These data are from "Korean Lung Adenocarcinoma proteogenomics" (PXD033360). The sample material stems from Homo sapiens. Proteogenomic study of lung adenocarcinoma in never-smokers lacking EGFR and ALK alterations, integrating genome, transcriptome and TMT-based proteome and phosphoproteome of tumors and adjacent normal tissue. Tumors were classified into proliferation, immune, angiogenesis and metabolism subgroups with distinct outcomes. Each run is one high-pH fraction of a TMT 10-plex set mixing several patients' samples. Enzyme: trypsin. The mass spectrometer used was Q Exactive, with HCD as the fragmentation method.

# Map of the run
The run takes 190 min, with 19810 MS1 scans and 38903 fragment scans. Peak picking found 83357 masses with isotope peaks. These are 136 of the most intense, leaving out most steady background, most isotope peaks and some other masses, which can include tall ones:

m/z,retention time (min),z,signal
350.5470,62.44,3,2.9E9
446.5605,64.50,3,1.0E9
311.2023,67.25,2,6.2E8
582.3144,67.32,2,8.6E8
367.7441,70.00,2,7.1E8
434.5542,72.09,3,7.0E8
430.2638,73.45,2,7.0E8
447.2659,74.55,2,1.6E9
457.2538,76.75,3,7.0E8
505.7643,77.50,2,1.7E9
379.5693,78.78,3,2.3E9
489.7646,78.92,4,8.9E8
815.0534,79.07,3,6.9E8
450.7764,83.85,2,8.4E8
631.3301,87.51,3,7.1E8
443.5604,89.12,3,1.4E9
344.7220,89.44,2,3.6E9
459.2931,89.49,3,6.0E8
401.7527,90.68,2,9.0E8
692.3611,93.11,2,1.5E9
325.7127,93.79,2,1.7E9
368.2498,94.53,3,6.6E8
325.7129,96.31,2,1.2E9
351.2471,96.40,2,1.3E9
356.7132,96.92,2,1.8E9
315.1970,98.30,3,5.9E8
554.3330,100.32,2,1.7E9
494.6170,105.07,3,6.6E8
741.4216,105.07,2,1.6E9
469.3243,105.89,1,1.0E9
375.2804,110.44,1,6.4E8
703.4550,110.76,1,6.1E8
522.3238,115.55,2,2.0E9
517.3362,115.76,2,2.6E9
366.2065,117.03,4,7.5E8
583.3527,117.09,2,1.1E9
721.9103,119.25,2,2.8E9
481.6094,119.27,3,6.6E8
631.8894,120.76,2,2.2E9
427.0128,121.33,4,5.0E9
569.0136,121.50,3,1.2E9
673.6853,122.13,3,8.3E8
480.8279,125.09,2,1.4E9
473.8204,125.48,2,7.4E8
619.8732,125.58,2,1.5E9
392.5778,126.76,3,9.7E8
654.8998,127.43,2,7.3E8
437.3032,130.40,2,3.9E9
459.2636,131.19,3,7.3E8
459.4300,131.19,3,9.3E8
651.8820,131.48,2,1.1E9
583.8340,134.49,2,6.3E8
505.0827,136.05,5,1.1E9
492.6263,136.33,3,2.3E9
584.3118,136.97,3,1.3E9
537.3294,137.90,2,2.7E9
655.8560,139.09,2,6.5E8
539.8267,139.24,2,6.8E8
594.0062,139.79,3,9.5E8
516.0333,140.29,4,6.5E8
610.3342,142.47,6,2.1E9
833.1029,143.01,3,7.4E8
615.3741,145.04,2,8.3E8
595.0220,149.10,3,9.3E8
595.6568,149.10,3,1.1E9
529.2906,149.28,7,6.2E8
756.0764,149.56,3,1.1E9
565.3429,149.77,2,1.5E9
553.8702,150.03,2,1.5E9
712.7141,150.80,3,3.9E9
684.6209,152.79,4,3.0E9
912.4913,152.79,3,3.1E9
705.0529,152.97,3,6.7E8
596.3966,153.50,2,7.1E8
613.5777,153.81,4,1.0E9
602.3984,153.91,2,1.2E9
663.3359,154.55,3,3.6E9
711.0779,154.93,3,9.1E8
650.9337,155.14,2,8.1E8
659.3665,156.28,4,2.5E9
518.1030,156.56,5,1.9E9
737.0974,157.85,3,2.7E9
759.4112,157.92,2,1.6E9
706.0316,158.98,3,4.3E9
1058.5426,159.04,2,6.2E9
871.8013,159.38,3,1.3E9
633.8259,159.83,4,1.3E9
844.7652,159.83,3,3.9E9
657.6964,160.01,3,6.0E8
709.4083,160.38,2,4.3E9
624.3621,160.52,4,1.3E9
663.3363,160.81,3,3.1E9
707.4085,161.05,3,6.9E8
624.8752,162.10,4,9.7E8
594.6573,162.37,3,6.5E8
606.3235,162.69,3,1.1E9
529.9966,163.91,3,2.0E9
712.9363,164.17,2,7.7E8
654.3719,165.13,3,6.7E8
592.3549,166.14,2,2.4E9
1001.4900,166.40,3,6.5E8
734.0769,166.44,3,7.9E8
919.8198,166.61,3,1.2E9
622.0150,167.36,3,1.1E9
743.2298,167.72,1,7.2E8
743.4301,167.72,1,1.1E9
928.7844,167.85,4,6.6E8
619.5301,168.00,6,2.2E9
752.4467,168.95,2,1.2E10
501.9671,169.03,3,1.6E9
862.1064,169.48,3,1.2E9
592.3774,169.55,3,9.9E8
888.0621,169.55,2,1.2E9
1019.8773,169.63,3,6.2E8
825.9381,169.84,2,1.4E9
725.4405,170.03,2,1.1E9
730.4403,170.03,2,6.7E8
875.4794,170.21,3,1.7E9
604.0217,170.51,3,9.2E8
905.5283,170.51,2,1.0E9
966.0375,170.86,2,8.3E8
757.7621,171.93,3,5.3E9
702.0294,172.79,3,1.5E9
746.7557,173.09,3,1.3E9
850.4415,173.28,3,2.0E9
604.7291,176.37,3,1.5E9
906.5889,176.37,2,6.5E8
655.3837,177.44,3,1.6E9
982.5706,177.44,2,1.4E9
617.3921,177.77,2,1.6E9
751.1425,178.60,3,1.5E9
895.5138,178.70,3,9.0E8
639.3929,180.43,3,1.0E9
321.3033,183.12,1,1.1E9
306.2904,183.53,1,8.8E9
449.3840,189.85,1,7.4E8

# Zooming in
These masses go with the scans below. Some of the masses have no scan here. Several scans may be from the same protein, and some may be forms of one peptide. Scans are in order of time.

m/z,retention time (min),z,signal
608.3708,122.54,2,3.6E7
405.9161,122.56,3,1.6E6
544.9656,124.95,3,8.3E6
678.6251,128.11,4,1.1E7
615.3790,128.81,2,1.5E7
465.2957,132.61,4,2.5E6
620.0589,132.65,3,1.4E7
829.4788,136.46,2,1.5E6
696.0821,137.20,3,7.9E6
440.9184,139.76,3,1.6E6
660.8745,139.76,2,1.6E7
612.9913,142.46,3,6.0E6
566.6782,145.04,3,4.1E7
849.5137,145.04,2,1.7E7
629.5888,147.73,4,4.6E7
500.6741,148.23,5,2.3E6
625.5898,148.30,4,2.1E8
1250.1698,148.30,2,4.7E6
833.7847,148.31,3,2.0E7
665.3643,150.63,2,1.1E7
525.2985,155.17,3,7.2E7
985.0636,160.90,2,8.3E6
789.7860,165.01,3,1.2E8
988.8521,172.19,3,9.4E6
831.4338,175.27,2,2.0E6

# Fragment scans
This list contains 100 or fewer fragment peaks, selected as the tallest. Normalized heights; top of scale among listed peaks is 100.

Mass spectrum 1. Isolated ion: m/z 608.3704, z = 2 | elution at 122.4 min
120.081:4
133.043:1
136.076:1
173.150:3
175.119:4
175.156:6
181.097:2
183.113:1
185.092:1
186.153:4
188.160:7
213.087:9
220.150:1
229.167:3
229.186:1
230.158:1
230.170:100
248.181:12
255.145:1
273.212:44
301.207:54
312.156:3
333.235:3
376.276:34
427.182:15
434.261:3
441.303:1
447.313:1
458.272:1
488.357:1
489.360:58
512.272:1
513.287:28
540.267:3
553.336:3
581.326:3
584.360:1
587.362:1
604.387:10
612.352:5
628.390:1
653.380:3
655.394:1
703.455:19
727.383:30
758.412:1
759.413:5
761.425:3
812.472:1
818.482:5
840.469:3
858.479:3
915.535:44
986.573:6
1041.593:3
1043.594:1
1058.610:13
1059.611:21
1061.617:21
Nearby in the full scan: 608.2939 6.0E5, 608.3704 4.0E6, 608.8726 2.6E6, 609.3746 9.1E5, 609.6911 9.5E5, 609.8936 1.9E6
Marked peaks: intact tag = 230.170; y2 = 489.360; b1 = 301.207; a1 = 273.212; y6 = 915.535; y1 = 376.276; b5 = 727.383; b3 = 513.287; y4 = 703.455; internal PDVD = 427.182; y3 = 604.387; internal PD = 213.087; b4 = 612.352; y5 = 818.482; b6 = 840.469; internal PDVDI = 540.267; internal PDV = 312.156; internal PD-CO = 185.092; y6++ = 458.272; a6 = 812.472; a4 = 584.360; y3-NH3 = 587.362
Proposed peptide: (tmt)-APDVDIK(tmt) (99%)

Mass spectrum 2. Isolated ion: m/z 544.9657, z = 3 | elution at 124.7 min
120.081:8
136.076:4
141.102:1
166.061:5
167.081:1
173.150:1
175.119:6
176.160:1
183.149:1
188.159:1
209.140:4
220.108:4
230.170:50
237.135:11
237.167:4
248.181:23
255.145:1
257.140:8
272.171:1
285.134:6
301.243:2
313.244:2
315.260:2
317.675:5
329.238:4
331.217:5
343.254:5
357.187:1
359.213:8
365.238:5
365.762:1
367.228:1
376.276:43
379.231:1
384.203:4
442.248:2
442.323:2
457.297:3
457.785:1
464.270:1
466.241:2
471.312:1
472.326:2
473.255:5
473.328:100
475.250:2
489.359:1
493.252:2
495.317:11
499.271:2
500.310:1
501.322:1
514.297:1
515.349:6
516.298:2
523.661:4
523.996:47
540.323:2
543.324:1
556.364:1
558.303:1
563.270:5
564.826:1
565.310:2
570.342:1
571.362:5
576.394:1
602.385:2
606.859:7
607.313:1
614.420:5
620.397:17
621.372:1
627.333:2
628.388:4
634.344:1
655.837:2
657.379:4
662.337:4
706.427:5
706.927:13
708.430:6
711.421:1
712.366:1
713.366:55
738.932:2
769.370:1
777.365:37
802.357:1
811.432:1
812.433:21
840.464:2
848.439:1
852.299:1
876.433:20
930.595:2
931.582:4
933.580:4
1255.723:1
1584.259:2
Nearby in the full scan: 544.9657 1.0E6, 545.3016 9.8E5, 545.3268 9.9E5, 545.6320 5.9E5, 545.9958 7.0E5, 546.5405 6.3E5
Marked peaks: y2 = 473.328; b5-CH4SO = 713.366; intact tag = 230.170; y1 = 376.276; b5 = 777.365; b6-CH4SO = 812.433; b6 = 876.433; y3 = 620.397; imm. F = 120.081; b1 = 359.213; a1 = 331.217; b3 = 563.270; b4 = 662.337; internal VHF = 384.203; y2++ = 237.167; b3-CH4SO = 499.271; b2-CH4SO = 442.248; y3-H2O = 602.385; a6 = 848.439; a4 = 634.344; y4++ = 379.231
Proposed peptide: (tmt)-EM(ox)GVDVHFPK(tmt) (99%)

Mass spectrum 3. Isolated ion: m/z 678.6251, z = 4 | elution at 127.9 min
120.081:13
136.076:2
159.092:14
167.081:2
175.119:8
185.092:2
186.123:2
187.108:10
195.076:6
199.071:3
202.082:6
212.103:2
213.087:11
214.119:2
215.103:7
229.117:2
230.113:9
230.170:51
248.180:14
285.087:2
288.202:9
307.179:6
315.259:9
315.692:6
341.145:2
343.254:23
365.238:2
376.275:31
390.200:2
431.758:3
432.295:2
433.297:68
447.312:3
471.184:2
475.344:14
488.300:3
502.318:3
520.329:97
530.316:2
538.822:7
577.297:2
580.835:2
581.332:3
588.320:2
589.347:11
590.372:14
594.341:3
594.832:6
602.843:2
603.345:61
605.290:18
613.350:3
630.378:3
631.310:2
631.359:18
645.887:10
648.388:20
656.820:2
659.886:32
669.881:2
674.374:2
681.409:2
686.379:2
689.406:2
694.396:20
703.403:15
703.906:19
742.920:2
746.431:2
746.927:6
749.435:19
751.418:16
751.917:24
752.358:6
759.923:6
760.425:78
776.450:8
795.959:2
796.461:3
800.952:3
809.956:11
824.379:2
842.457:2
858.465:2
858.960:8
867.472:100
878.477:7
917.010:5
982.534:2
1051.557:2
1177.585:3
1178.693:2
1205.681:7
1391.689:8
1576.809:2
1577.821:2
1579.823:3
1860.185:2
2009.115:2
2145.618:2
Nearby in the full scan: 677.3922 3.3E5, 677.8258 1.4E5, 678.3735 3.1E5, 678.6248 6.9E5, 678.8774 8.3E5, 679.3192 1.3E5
Marked peaks: b13++ = 867.472; y3 = 520.329; b11++ = 760.425; y2 = 433.297; b8++ = 603.345; intact tag = 230.170; b9++ = 659.886; y1 = 376.275; b11-NH3++ = 751.917; b1 = 343.254; b10-H2O++ = 694.396; y4 = 648.388; b10++ iso1 = 703.906; y5 = 749.435; y4-NH3 = 631.359; b11-H2O++ = 751.418; b10++ = 703.403; b12++ = 809.956; internal VD-CO = 187.108; a1 = 315.259; internal TQ = 230.113; b13-NH3++ = 858.960; b7++ = 538.822; internal VD = 215.103; b8 = 1205.681; y6 = 878.477; internal SN = 202.082; y4-H2O++ = 315.692; b8-NH3++ = 594.832; b14++ = 917.010; b6++ = 488.300; y4-H2O = 630.378; b5++ = 431.758; b8-H2O++ = 594.341; b12-H2O++ = 800.952; y3-H2O = 502.318; internal NV = 214.119; b7-NH3++ = 530.316; b13-H2O++ = 858.465; internal VE = 229.117; internal NV-CO = 186.123; internal TQ-H2O = 212.103
Proposed peptide: (tmt)-IPRHELTEISNVDVETQSGK(tmt) picked at isotope +1 (99%)

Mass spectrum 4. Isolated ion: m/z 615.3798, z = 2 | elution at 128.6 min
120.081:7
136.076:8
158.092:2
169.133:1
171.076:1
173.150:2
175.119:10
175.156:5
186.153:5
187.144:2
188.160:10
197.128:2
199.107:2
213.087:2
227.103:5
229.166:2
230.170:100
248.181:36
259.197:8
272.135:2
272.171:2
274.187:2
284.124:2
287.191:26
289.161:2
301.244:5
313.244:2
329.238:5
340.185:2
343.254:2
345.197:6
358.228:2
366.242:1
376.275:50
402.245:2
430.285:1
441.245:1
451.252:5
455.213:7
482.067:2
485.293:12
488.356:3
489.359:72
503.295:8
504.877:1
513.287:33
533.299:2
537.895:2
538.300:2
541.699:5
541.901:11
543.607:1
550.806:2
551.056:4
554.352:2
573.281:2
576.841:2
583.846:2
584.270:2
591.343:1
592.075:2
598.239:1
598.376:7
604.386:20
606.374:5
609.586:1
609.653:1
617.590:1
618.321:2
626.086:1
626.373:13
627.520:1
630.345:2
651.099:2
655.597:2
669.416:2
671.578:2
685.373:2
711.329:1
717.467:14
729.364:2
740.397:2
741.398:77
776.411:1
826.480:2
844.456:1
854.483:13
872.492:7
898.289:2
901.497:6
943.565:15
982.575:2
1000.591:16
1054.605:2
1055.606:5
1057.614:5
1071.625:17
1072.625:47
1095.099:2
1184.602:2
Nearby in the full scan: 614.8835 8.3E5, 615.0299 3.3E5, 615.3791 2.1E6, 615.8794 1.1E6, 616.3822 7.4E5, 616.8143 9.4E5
Marked peaks: intact tag = 230.170; b5 = 741.398; y2 = 489.359; y1 = 376.275; b3 = 513.287; b1 = 287.191; y3 = 604.386; y6 = 943.565; y4 = 717.467; b4 = 626.373; b6 = 854.483; a3 = 485.293; a1 = 259.197; a4 = 598.376; internal PEID = 455.213; parent-H2O++ = 606.374; internal PE = 227.103; internal PEI = 340.185; internal PE-CO = 199.107
Proposed peptide: (tmt)-GPEIDIK(tmt) (85%); alternatively anything else (15%)

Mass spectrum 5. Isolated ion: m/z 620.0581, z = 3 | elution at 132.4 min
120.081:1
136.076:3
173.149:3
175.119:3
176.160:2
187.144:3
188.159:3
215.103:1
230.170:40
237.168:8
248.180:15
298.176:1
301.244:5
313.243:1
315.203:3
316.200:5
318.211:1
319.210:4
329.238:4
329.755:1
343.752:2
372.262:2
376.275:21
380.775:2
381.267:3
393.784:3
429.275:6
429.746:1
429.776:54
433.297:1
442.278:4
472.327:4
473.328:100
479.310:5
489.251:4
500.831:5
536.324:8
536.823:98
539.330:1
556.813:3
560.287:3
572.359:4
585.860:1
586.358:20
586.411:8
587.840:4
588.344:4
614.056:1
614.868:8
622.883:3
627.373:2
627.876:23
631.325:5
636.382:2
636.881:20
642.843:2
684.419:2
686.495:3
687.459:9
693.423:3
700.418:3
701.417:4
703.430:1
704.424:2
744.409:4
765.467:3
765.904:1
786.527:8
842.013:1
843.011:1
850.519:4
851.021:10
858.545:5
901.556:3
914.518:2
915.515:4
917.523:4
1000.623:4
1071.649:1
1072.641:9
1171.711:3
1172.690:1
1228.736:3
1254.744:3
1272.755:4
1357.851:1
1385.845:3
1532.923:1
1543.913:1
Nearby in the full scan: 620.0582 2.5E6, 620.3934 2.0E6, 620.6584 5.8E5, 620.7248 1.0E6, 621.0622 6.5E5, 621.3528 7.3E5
Marked peaks: y2 = 473.328; b6++ = 536.823; b4++ = 429.776; intact tag = 230.170; b8-H2O++ = 627.876; y1 = 376.275; b7++ = 586.358; b8++ = 636.881; b6 = 1072.641; y4 = 687.459; y2++ = 237.168; y5 = 786.527; y3 = 586.411; b4 = 858.545; a1 = 301.244; b5++ = 479.310; y7 = 1000.623; y6-H2O++ = 442.278; b8 = 1272.755; b1 = 329.238; y6 = 901.556; b8-H2O = 1254.744; b9++ = 693.423; b9 = 1385.845; b7 = 1171.711; b2 = 686.495; y10++ = 765.467; b3++ = 372.262; b9-H2O++ = 684.419; b2++ = 343.752; parent-H2O+++ = 614.056; internal DV = 215.103; a9 = 1357.851
Proposed peptide: (tmt)-VK(tmt)GDVDVTLPK(tmt) (99%)

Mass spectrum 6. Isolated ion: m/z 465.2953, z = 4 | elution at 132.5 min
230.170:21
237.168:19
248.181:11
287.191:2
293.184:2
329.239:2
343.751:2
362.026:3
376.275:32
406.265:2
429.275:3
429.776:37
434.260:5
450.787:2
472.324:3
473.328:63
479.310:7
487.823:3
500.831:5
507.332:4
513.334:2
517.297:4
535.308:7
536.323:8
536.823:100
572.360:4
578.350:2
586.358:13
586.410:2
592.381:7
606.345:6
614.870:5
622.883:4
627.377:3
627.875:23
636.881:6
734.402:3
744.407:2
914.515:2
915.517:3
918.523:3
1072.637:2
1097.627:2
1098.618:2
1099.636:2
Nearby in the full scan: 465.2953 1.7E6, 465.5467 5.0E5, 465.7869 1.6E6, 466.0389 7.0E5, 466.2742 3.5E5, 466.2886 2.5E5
Same neutral mass as scan 5, in a different charge state and at about the same time. Shared peaks include that scan's b6, b6++, b7++, b8++, y1, y2, y2++ and y3.
Marked peaks: b6++ = 536.823; y2 = 473.328; b4++ = 429.776; y1 = 376.275; b8-H2O++ = 627.875; intact tag = 230.170; y2++ = 237.168; b7++ = 586.358; b5++ = 479.310; b8++ = 636.881; b1 = 329.239; y8-NH3 = 1098.618; b6 = 1072.637; b2++ = 343.751; y3 = 586.410
Proposed peptide: (tmt)-VK(tmt)GDVDVTLPK(tmt) (90%); alternatively (tmt)-VK(tmt)GDVDISLPK(tmt) (10%)

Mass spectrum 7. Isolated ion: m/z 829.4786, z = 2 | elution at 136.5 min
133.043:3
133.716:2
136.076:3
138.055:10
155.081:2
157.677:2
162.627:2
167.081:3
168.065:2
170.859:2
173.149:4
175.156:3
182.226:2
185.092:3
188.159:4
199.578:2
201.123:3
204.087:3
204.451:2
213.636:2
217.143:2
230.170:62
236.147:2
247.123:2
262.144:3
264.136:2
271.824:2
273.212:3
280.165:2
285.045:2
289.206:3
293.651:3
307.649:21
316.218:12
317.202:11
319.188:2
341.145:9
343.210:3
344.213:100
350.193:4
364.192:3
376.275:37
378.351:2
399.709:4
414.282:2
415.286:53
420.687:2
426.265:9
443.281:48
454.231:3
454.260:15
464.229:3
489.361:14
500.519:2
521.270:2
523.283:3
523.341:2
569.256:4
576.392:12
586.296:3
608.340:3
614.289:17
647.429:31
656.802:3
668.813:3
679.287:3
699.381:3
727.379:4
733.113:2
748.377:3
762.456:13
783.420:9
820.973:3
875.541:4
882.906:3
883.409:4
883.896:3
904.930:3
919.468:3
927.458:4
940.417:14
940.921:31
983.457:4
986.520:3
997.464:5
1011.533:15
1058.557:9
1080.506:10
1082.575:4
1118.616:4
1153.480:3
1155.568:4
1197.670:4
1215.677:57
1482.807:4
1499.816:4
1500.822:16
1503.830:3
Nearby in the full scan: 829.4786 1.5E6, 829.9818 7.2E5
Marked peaks: b1 = 344.213; intact tag = 230.170; y10 = 1215.677; a2 = 415.286; b2 = 443.281; y1 = 376.275; y4 = 647.429; b8 = 1011.533; y2 = 489.361; y5 = 762.456; a1 = 316.218; y3 = 576.392; internal PGGE = 341.145; b6 = 783.420; y9 = 1118.616; y6 = 875.541; b9 = 1082.575; internal PGGEID = 569.256; y10-H2O = 1197.670; parent-NH3++ = 820.973; y10++ = 608.340; internal PGGEI = 454.231; internal SL = 201.123; internal PG = 155.081
Proposed peptide: (tmt)-NVPGGEIDASLK(tmt) (99%)

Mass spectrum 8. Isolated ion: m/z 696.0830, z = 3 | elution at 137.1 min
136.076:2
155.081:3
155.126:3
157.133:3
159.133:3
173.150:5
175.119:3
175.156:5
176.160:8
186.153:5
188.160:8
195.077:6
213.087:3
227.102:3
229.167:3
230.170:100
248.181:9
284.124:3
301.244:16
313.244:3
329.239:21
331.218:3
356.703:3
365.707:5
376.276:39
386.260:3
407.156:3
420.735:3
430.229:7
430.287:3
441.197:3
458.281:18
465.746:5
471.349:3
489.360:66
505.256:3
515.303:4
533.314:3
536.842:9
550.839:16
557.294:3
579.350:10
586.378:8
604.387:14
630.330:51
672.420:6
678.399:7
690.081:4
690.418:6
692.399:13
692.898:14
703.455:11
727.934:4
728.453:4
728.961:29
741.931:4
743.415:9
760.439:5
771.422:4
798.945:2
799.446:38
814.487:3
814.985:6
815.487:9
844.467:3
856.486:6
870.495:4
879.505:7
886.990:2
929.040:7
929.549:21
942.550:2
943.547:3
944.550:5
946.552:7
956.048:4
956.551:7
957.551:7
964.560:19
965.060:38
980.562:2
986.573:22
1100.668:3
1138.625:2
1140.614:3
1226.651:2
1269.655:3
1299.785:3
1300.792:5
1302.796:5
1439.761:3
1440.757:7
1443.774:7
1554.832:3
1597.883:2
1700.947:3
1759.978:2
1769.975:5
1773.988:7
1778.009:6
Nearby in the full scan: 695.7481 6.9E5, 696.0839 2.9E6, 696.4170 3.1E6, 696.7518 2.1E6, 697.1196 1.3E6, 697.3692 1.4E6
Marked peaks: intact tag = 230.170; y2 = 489.360; b4 = 630.330; y1 = 376.276; b11++ = 799.446; y9++ = 728.961; y7 = 986.573; y6 = 929.549; b1 = 329.239; b2 = 458.281; a1 = 301.244; b6++ = 550.839; b9++ iso1 = 692.898; y3 = 604.387; b9++ = 692.399; y4 = 703.455; b7++ = 579.350; b5 = 743.415; y11++ iso1 = 815.487; y3-H2O = 586.378; y12++ = 879.505; y11++ = 814.985; y8++ = 672.420; parent-H2O+++ iso1 = 690.418; y12-H2O++ = 870.495; b3 = 515.303; b10++ = 741.931; parent-H2O+++ = 690.081; a2 = 430.287; internal PE = 227.102; y5-H2O = 814.487; internal GPE = 284.124; internal GP = 155.081; y2-H2O = 471.349; b6 = 1100.668; internal PEVD = 441.197; b11 = 1597.883
Proposed peptide: (tmt)-VEGDLK(tmt)GPEVDIK(tmt) (50%); alternatively (tmt)-VEGDLK(tmt)GPEVDLK(tmt) (50%)

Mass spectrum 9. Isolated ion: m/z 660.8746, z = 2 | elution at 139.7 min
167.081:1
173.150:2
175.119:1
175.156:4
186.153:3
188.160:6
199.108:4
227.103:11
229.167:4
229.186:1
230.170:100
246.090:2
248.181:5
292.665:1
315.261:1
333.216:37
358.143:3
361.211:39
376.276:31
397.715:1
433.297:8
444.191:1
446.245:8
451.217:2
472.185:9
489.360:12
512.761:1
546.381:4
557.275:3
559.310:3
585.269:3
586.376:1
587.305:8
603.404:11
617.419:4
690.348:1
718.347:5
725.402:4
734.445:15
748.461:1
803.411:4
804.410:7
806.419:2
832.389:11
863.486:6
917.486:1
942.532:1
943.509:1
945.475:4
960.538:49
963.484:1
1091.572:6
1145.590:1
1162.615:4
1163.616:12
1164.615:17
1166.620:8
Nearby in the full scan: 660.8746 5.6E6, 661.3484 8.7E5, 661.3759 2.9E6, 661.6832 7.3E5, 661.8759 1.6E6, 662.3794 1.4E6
Marked peaks: intact tag = 230.170; y6 = 960.538; b1 = 361.211; a1 = 333.216; y1 = 376.276; y4 = 734.445; y2 = 489.360; y3 = 603.404; b5 = 832.389; internal PE = 227.103; internal PEMN = 472.185; b3 = 587.305; y5 = 863.486; b4 = 718.347; internal PE-CO = 199.108; b6 = 945.475; a3 = 559.310; internal PEMNI = 585.269; internal PEM = 358.143; internal MN = 246.090; y6-NH3 = 943.509; a4 = 690.348; y6-H2O = 942.532; y3-NH3 = 586.376
Proposed peptide: (tmt)-MPEMNIK(tmt) (99%)

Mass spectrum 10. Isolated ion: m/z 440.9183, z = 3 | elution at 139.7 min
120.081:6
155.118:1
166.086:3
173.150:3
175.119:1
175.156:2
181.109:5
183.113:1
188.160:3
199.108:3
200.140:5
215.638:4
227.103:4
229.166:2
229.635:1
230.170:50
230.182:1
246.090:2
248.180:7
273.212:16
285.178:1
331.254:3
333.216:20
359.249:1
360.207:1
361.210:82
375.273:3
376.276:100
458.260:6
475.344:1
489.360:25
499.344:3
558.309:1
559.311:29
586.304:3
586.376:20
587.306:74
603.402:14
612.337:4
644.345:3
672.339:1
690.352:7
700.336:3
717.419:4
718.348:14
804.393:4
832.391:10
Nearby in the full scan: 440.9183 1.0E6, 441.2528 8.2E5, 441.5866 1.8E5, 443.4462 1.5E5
The same neutral mass as scan 9, at another charge and at about the same time. Shared peaks include that scan's b1, b3, b4, b5, y1, y2 and y3.
Marked peaks: y1 = 376.276; b1 = 361.210; b3 = 587.306; intact tag = 230.170; a3 = 559.311; y2 = 489.360; y3-NH3 = 586.376; a1 = 333.216; y3 = 603.402; b4 = 718.348; b5 = 832.391; a4 = 690.352; b2 = 458.260; internal PE = 227.103; a5 = 804.393; y4-NH3 = 717.419; b4-H2O = 700.336; internal PE-CO = 199.108; internal MN = 246.090; y1-NH3 = 359.249
Proposed peptide: (tmt)-MPEMNIK(tmt) (99%)

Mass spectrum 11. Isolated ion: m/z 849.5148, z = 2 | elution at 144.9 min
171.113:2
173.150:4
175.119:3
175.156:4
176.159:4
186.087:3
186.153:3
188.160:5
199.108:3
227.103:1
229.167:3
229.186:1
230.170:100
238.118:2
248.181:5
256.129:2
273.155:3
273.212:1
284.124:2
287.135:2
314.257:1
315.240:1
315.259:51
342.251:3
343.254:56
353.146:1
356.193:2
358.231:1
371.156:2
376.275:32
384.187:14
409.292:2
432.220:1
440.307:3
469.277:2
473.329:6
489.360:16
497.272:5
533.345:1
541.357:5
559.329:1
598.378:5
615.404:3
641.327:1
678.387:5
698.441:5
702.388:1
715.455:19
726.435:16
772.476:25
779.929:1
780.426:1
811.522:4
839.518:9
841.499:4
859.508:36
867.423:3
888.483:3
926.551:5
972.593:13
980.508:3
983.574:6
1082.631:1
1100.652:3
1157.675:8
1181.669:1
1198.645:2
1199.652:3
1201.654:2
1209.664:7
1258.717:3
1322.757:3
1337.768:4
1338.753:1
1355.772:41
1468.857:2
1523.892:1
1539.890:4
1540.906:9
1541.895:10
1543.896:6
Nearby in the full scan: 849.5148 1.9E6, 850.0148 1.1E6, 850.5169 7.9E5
Marked peaks: intact tag = 230.170; b1 = 343.254; a1 = 315.259; y11 = 1355.772; y6 = 859.508; y1 = 376.275; y5 = 772.476; y4 = 715.455; y2 = 489.360; b5 = 726.435; internal PTGQ = 384.187; y7 = 972.593; b6 = 839.518; y9 = 1157.675; b10 = 1209.664; b8 = 983.574; y11++ = 678.387; internal PTGQI = 497.272; a5 = 698.441; b4 = 598.378; b7 = 926.551; b3 = 541.357; y6-H2O = 841.499; a6 = 811.522; y11-H2O = 1337.768; y10 = 1258.717; internal GQ = 186.087; y8 = 1100.652; b11 = 1322.757; internal PT = 199.108; b2 = 440.307; internal PT-CO = 171.113; internal GPE = 284.124; internal PTG = 256.129; internal TGQ = 287.135; internal SGPE = 371.156; internal PTG-H2O = 238.118; a10 = 1181.669; internal PE = 227.103; y11-NH3 = 1338.753; y8-H2O = 1082.631
Proposed peptide: (tmt)-LPTGQISGPEIK(tmt) (99%)

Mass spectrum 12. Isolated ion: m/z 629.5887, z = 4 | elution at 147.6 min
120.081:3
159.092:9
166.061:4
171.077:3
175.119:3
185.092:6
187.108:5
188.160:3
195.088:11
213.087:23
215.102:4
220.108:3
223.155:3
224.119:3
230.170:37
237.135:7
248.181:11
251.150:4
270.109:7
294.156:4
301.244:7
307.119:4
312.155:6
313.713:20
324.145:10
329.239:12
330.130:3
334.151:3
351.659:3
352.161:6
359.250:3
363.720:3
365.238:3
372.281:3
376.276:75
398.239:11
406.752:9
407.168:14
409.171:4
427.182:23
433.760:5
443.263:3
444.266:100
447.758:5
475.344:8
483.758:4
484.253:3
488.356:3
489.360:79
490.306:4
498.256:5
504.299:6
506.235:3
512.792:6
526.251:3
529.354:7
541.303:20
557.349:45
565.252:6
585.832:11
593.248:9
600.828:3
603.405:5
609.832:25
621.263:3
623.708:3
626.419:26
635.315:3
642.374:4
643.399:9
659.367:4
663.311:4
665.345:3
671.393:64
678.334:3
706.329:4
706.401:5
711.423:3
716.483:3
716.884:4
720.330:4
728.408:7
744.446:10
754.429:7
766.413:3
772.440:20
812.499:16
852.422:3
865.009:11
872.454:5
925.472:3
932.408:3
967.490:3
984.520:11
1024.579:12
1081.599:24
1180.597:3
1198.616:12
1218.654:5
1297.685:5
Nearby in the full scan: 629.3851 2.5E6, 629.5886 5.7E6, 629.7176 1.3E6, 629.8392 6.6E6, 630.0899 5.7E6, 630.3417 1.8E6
Marked peaks: b2 = 444.266; y2 = 489.360; y1 = 376.276; b4 = 671.393; b3 = 557.349; intact tag = 230.170; y3 = 626.419; y8++ = 609.832; y7 = 1081.599; internal PD = 213.087; internal PDVD = 427.182; y3++ = 313.713; y7++ = 541.303; b5 = 772.440; y4 = 812.499; internal HGPD = 407.168; b9 = 1198.616; b1 = 329.239; y6 = 1024.579; y4-NH3++ = 398.239; b7 = 984.520; internal HG = 195.088; a5 = 744.446; internal WH = 324.145; imm. W = 159.092; a4 = 643.399; y4++ = 406.752; a1 = 301.244; internal GPD = 270.109; a3 = 529.354; b5-H2O = 754.429; internal VH = 237.135; y6++ = 512.792; internal DVH = 352.161; internal PDV = 312.155; internal PD-CO = 185.092; y8 = 1218.654; b10 = 1297.685; y13++ = 872.454; internal DV-CO = 187.108; internal HL = 251.150; y9++ = 659.367; y10++ = 716.884; internal DV = 215.102; internal VHG = 294.156; internal PDVDVH = 663.311; internal HL-CO = 223.155; y11++ = 766.413; y8-H2O++ = 600.828; b7-NH3 = 967.490; internal PDVDV = 526.251; b9-H2O = 1180.597; y1-NH3 = 359.250; internal DVD = 330.130; b14++ = 852.422
Proposed peptide: (tmt)-VDINTPDVDVHGPDWHLK(tmt) (99%)

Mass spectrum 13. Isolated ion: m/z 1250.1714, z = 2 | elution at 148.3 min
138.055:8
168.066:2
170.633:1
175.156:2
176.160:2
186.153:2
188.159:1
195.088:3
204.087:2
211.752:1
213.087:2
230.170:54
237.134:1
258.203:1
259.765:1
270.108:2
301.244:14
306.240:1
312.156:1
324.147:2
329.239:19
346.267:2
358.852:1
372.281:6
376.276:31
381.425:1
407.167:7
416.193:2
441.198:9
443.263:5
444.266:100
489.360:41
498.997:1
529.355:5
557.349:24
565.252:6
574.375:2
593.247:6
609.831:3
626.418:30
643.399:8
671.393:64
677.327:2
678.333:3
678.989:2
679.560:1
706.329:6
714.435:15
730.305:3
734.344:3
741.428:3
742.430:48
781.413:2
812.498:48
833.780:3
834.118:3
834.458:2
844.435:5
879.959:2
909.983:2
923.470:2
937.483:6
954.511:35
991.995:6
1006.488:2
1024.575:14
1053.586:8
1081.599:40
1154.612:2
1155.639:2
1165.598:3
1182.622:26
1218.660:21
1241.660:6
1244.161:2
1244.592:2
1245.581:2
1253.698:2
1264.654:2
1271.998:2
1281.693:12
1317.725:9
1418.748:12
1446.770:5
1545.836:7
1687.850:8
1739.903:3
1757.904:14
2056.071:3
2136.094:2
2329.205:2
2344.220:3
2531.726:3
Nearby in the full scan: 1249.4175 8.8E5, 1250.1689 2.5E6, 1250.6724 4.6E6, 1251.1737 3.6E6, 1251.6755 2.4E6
Marked peaks: b2 = 444.266; b4 = 671.393; intact tag = 230.170; b5 = 742.430; y4 = 812.498; y2 = 489.360; y7 = 1081.599; b7 = 954.511; y1 = 376.276; y3 = 626.418; b9 = 1182.622; b3 = 557.349; y8 = 1218.660; b1 = 329.239; a5 = 714.435; y6 = 1024.575; y13 = 1757.904; a1 = 301.244; b11 = 1418.748; b10 = 1281.693; internal PDVE = 441.198; y9 = 1317.725; b14 = 1687.850; a4 = 643.399; b8 = 1053.586; y11 = 1545.836; internal HGPD = 407.167; parent-NH3++ = 1241.660; a3 = 529.355; b14++ = 844.435; y10 = 1446.770; y16 = 2056.071; b9-NH3 = 1165.598; internal HG = 195.088; y13-H2O = 1739.903; internal WH = 324.147; internal PD = 213.087; b10-NH3 = 1264.654; a10 = 1253.698; internal PDVEVH = 677.327; internal GPD = 270.108; internal VH = 237.134; internal PDV = 312.156
Proposed peptide: (tmt)-VDINAPDVEVHGPDWHLK(tmt) (99%)

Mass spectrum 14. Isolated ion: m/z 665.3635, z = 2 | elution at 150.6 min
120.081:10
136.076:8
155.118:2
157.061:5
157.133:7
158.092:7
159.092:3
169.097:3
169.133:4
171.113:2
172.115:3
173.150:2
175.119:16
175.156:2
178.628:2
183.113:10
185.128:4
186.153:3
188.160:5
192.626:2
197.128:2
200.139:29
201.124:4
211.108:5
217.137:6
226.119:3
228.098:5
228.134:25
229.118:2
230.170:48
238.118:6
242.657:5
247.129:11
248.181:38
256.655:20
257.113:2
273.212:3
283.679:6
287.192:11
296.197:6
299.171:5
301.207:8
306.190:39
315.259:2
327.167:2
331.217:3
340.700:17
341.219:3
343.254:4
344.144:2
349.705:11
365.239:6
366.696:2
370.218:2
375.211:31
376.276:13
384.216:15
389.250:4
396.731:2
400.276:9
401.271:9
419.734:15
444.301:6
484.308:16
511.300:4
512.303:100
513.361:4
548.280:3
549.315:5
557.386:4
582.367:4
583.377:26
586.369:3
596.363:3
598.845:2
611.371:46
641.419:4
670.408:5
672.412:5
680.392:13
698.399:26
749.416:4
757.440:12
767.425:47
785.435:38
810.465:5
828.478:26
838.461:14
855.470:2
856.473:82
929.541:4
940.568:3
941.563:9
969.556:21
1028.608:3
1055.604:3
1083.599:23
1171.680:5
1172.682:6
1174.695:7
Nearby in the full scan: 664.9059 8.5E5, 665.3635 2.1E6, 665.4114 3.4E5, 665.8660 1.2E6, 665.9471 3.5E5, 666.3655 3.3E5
Marked peaks: b3 = 512.303; b7 = 856.473; intact tag = 230.170; b6-H2O = 767.425; b4 = 611.371; b6 = 785.435; internal QV-CO = 200.139; a4 = 583.377; a7 = 828.478; b5 = 698.399; internal QV = 228.134; b9 = 1083.599; b8 = 969.556; a3 = 484.308; b7-H2O = 838.461; b5-H2O = 680.392; a6 = 757.440; b1 = 287.192; y2 = 247.129; a8 = 941.563; internal AL-CO = 157.133; internal ALN = 299.171; a5 = 670.408; internal AL = 185.128; a9 = 1055.604; internal PQ = 226.119; internal LNL = 341.219; y3-NH3 = 344.144; y2-H2O = 229.118
Proposed peptide: (tmt)-GPQVSSALNLD (99%)

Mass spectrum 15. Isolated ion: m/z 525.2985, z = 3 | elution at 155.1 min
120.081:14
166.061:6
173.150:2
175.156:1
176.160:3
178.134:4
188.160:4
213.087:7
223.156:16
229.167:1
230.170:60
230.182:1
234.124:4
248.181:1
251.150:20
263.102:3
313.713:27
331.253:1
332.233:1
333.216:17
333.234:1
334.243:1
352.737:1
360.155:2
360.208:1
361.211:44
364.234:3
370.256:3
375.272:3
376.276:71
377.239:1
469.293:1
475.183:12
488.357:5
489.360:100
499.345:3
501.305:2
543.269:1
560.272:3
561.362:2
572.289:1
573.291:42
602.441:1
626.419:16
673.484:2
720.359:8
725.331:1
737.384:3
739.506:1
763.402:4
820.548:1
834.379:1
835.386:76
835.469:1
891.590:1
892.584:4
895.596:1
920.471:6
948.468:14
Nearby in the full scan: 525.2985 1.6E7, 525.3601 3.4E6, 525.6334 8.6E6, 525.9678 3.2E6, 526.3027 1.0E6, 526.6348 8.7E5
Marked peaks: y2 = 489.360; b5 = 835.386; y1 = 376.276; intact tag = 230.170; b1 = 361.211; b3 = 573.291; y3++ = 313.713; internal LH = 251.150; a1 = 333.216; internal LH-CO = 223.156; y3 = 626.419; b6 = 948.468; imm. F = 120.081; internal PDFD = 475.183; b4 = 720.359; internal PD = 213.087; a6 = 920.471; internal DF = 263.102; y4++ = 370.256; internal LHL = 364.234; y6++ = 501.305; internal PDF = 360.155; y4 = 739.506; b7++ = 543.269
Proposed peptide: (tmt)-MPDFDLHLK(tmt) (99%)

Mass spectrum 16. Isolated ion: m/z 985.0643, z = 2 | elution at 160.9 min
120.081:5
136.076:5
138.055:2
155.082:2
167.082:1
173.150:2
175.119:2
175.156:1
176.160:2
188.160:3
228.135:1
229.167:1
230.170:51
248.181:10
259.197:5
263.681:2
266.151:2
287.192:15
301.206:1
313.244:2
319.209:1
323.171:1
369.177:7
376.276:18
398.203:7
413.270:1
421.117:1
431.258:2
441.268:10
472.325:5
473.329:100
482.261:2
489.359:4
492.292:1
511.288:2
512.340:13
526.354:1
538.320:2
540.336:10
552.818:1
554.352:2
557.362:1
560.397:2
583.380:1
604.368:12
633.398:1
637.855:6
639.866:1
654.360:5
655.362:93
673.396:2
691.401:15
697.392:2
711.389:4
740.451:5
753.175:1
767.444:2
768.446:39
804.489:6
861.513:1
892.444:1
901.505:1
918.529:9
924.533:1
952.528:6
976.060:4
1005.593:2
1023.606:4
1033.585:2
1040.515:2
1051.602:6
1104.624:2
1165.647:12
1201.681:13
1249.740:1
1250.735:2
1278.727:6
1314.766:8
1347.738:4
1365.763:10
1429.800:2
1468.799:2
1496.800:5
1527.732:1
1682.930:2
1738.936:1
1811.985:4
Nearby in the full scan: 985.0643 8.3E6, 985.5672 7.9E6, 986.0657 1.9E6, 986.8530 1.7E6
Marked peaks: y2 = 473.329; b5 = 655.362; intact tag = 230.170; b6 = 768.446; y1 = 376.276; b1 = 287.192; y4 = 691.401; y9 = 1201.681; a4 = 512.340; y3 = 604.368; b10 = 1165.647; b3 = 441.268; b12 = 1365.763; b4 = 540.336; y6 = 918.529; y10 = 1314.766; internal PSVN = 398.203; internal PGVD = 369.177; b9 = 1051.602; b11 = 1278.727; y5 = 804.489; b8 = 952.528; a6 = 740.451; a1 = 259.197; b13 = 1496.800; a9 = 1023.606; parent-H2O++ = 976.060; b12-H2O = 1347.738; internal PSVNL = 511.288; internal PG = 155.082; a13 = 1468.799; a11 = 1250.735; y4-H2O = 673.396; b9-H2O = 1033.585; y14 = 1682.930; internal PGVDL = 482.261; y8 = 1104.624; y11 = 1429.800; a8 = 924.533; y6-NH3 = 901.505; internal NL = 228.135; a3 = 413.270; y8++ = 552.818
Proposed peptide: (tmt)-GPGVDLPSVNLSMPK(tmt) (99%)

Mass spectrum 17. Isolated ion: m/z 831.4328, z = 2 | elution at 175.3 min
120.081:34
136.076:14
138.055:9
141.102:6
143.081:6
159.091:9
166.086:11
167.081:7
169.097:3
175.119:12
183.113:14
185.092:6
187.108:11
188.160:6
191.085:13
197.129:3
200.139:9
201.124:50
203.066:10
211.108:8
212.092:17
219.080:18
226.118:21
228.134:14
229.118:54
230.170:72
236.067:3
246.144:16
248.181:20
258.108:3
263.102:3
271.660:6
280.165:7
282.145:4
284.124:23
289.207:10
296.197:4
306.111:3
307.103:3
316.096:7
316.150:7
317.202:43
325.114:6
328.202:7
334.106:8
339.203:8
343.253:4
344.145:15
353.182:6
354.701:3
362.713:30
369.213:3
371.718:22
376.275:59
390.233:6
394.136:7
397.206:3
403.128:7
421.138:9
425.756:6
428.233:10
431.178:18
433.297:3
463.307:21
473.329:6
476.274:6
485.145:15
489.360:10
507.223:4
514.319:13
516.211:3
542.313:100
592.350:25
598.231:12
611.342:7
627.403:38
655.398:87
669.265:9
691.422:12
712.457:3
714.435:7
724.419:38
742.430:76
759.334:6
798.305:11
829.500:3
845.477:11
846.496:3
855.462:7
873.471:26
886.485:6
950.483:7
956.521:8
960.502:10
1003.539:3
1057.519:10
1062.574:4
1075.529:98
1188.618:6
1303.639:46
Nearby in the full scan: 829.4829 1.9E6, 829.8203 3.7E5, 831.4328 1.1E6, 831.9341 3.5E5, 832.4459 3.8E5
Marked peaks: b3 = 542.313; b8 = 1075.529; b4 = 655.398; b5 = 742.430; intact tag = 230.170; y2-NH3 = 229.118; internal IS = 201.124; b10 = 1303.639; b1 = 317.202; a4 = 627.403; b5-H2O = 724.419; b6 = 873.471; internal PQ = 226.118; internal SDID = 431.178; internal SM = 219.080; y2 = 246.144; internal DID = 344.145; internal IS-H2O = 183.113; y2-H2O = 228.134; internal SM-CO = 191.085; a3 = 514.319; a6 = 845.477; a1 = 289.207; b8-H2O = 1057.519; internal SD = 203.066; b7 = 960.502; internal SMSD = 421.138; internal PQI = 339.203; internal MSD = 334.106; a5 = 714.435; internal SDI = 316.150; b6-H2O = 855.462; internal MSD-H2O = 316.096; b9 = 1188.618; internal SMS = 306.111
Proposed peptide: (tmt)-SPQISMSDIDLNL (99%)

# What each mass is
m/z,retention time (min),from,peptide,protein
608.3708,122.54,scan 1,(tmt)-APDVDIK(tmt),AHNAK
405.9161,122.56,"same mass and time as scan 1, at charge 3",(tmt)-APDVDIK(tmt),AHNAK
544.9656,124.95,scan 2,(tmt)-EM(ox)GVDVHFPK(tmt),AHNAK
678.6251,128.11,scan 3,(tmt)-IPRHELTEISNVDVETQSGK(tmt) picked at isotope +1,AHNAK
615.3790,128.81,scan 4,(tmt)-GPEIDIK(tmt),AHNAK (or a close relative)
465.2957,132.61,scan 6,(tmt)-VK(tmt)GDVDVTLPK(tmt),AHNAK
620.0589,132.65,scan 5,(tmt)-VK(tmt)GDVDVTLPK(tmt),AHNAK
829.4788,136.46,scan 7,(tmt)-NVPGGEIDASLK(tmt),AHNAK
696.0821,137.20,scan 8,(tmt)-VEGDLK(tmt)GPEVDIK(tmt) (I or L uncertain),AHNAK
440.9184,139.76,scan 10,(tmt)-MPEMNIK(tmt),AHNAK
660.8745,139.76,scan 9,(tmt)-MPEMNIK(tmt),AHNAK
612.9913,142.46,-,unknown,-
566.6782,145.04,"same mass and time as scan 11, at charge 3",(tmt)-LPTGQISGPEIK(tmt),AHNAK
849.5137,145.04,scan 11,(tmt)-LPTGQISGPEIK(tmt),AHNAK
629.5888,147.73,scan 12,(tmt)-VDINTPDVDVHGPDWHLK(tmt),AHNAK
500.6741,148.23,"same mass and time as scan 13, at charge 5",(tmt)-VDINAPDVEVHGPDWHLK(tmt),AHNAK
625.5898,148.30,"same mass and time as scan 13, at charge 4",(tmt)-VDINAPDVEVHGPDWHLK(tmt),AHNAK
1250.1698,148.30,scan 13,(tmt)-VDINAPDVEVHGPDWHLK(tmt),AHNAK
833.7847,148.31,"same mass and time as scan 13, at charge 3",(tmt)-VDINAPDVEVHGPDWHLK(tmt),AHNAK
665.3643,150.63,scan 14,(tmt)-GPQVSSALNLD,AHNAK
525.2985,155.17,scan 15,(tmt)-MPDFDLHLK(tmt),AHNAK
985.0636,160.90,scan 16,(tmt)-GPGVDLPSVNLSMPK(tmt),AHNAK
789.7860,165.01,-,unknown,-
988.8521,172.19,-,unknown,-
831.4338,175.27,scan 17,(tmt)-SPQISMSDIDLNL,AHNAK

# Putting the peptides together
- Scans 1, 2, 3, 4, 5, 6, 7, 8, 9, 10, 11, 12, 13, 14, 15, 16 and 17: 15 peptides of Neuroblast differentiation-associated protein AHNAK (AHNAK, Q09666). These scans cover residues 184-203, 808-814, 1482-1488, 1492-1509, 2581-2589, 2604-2616, 4416-4422, 4516-4528, 4735-4745, 4762-4779, 5045-5056, 5282-5296, 5513-5524, 5599-5609 and 5677-5686 of its 5890 residues. 1 of the peptides could also come from a close relative.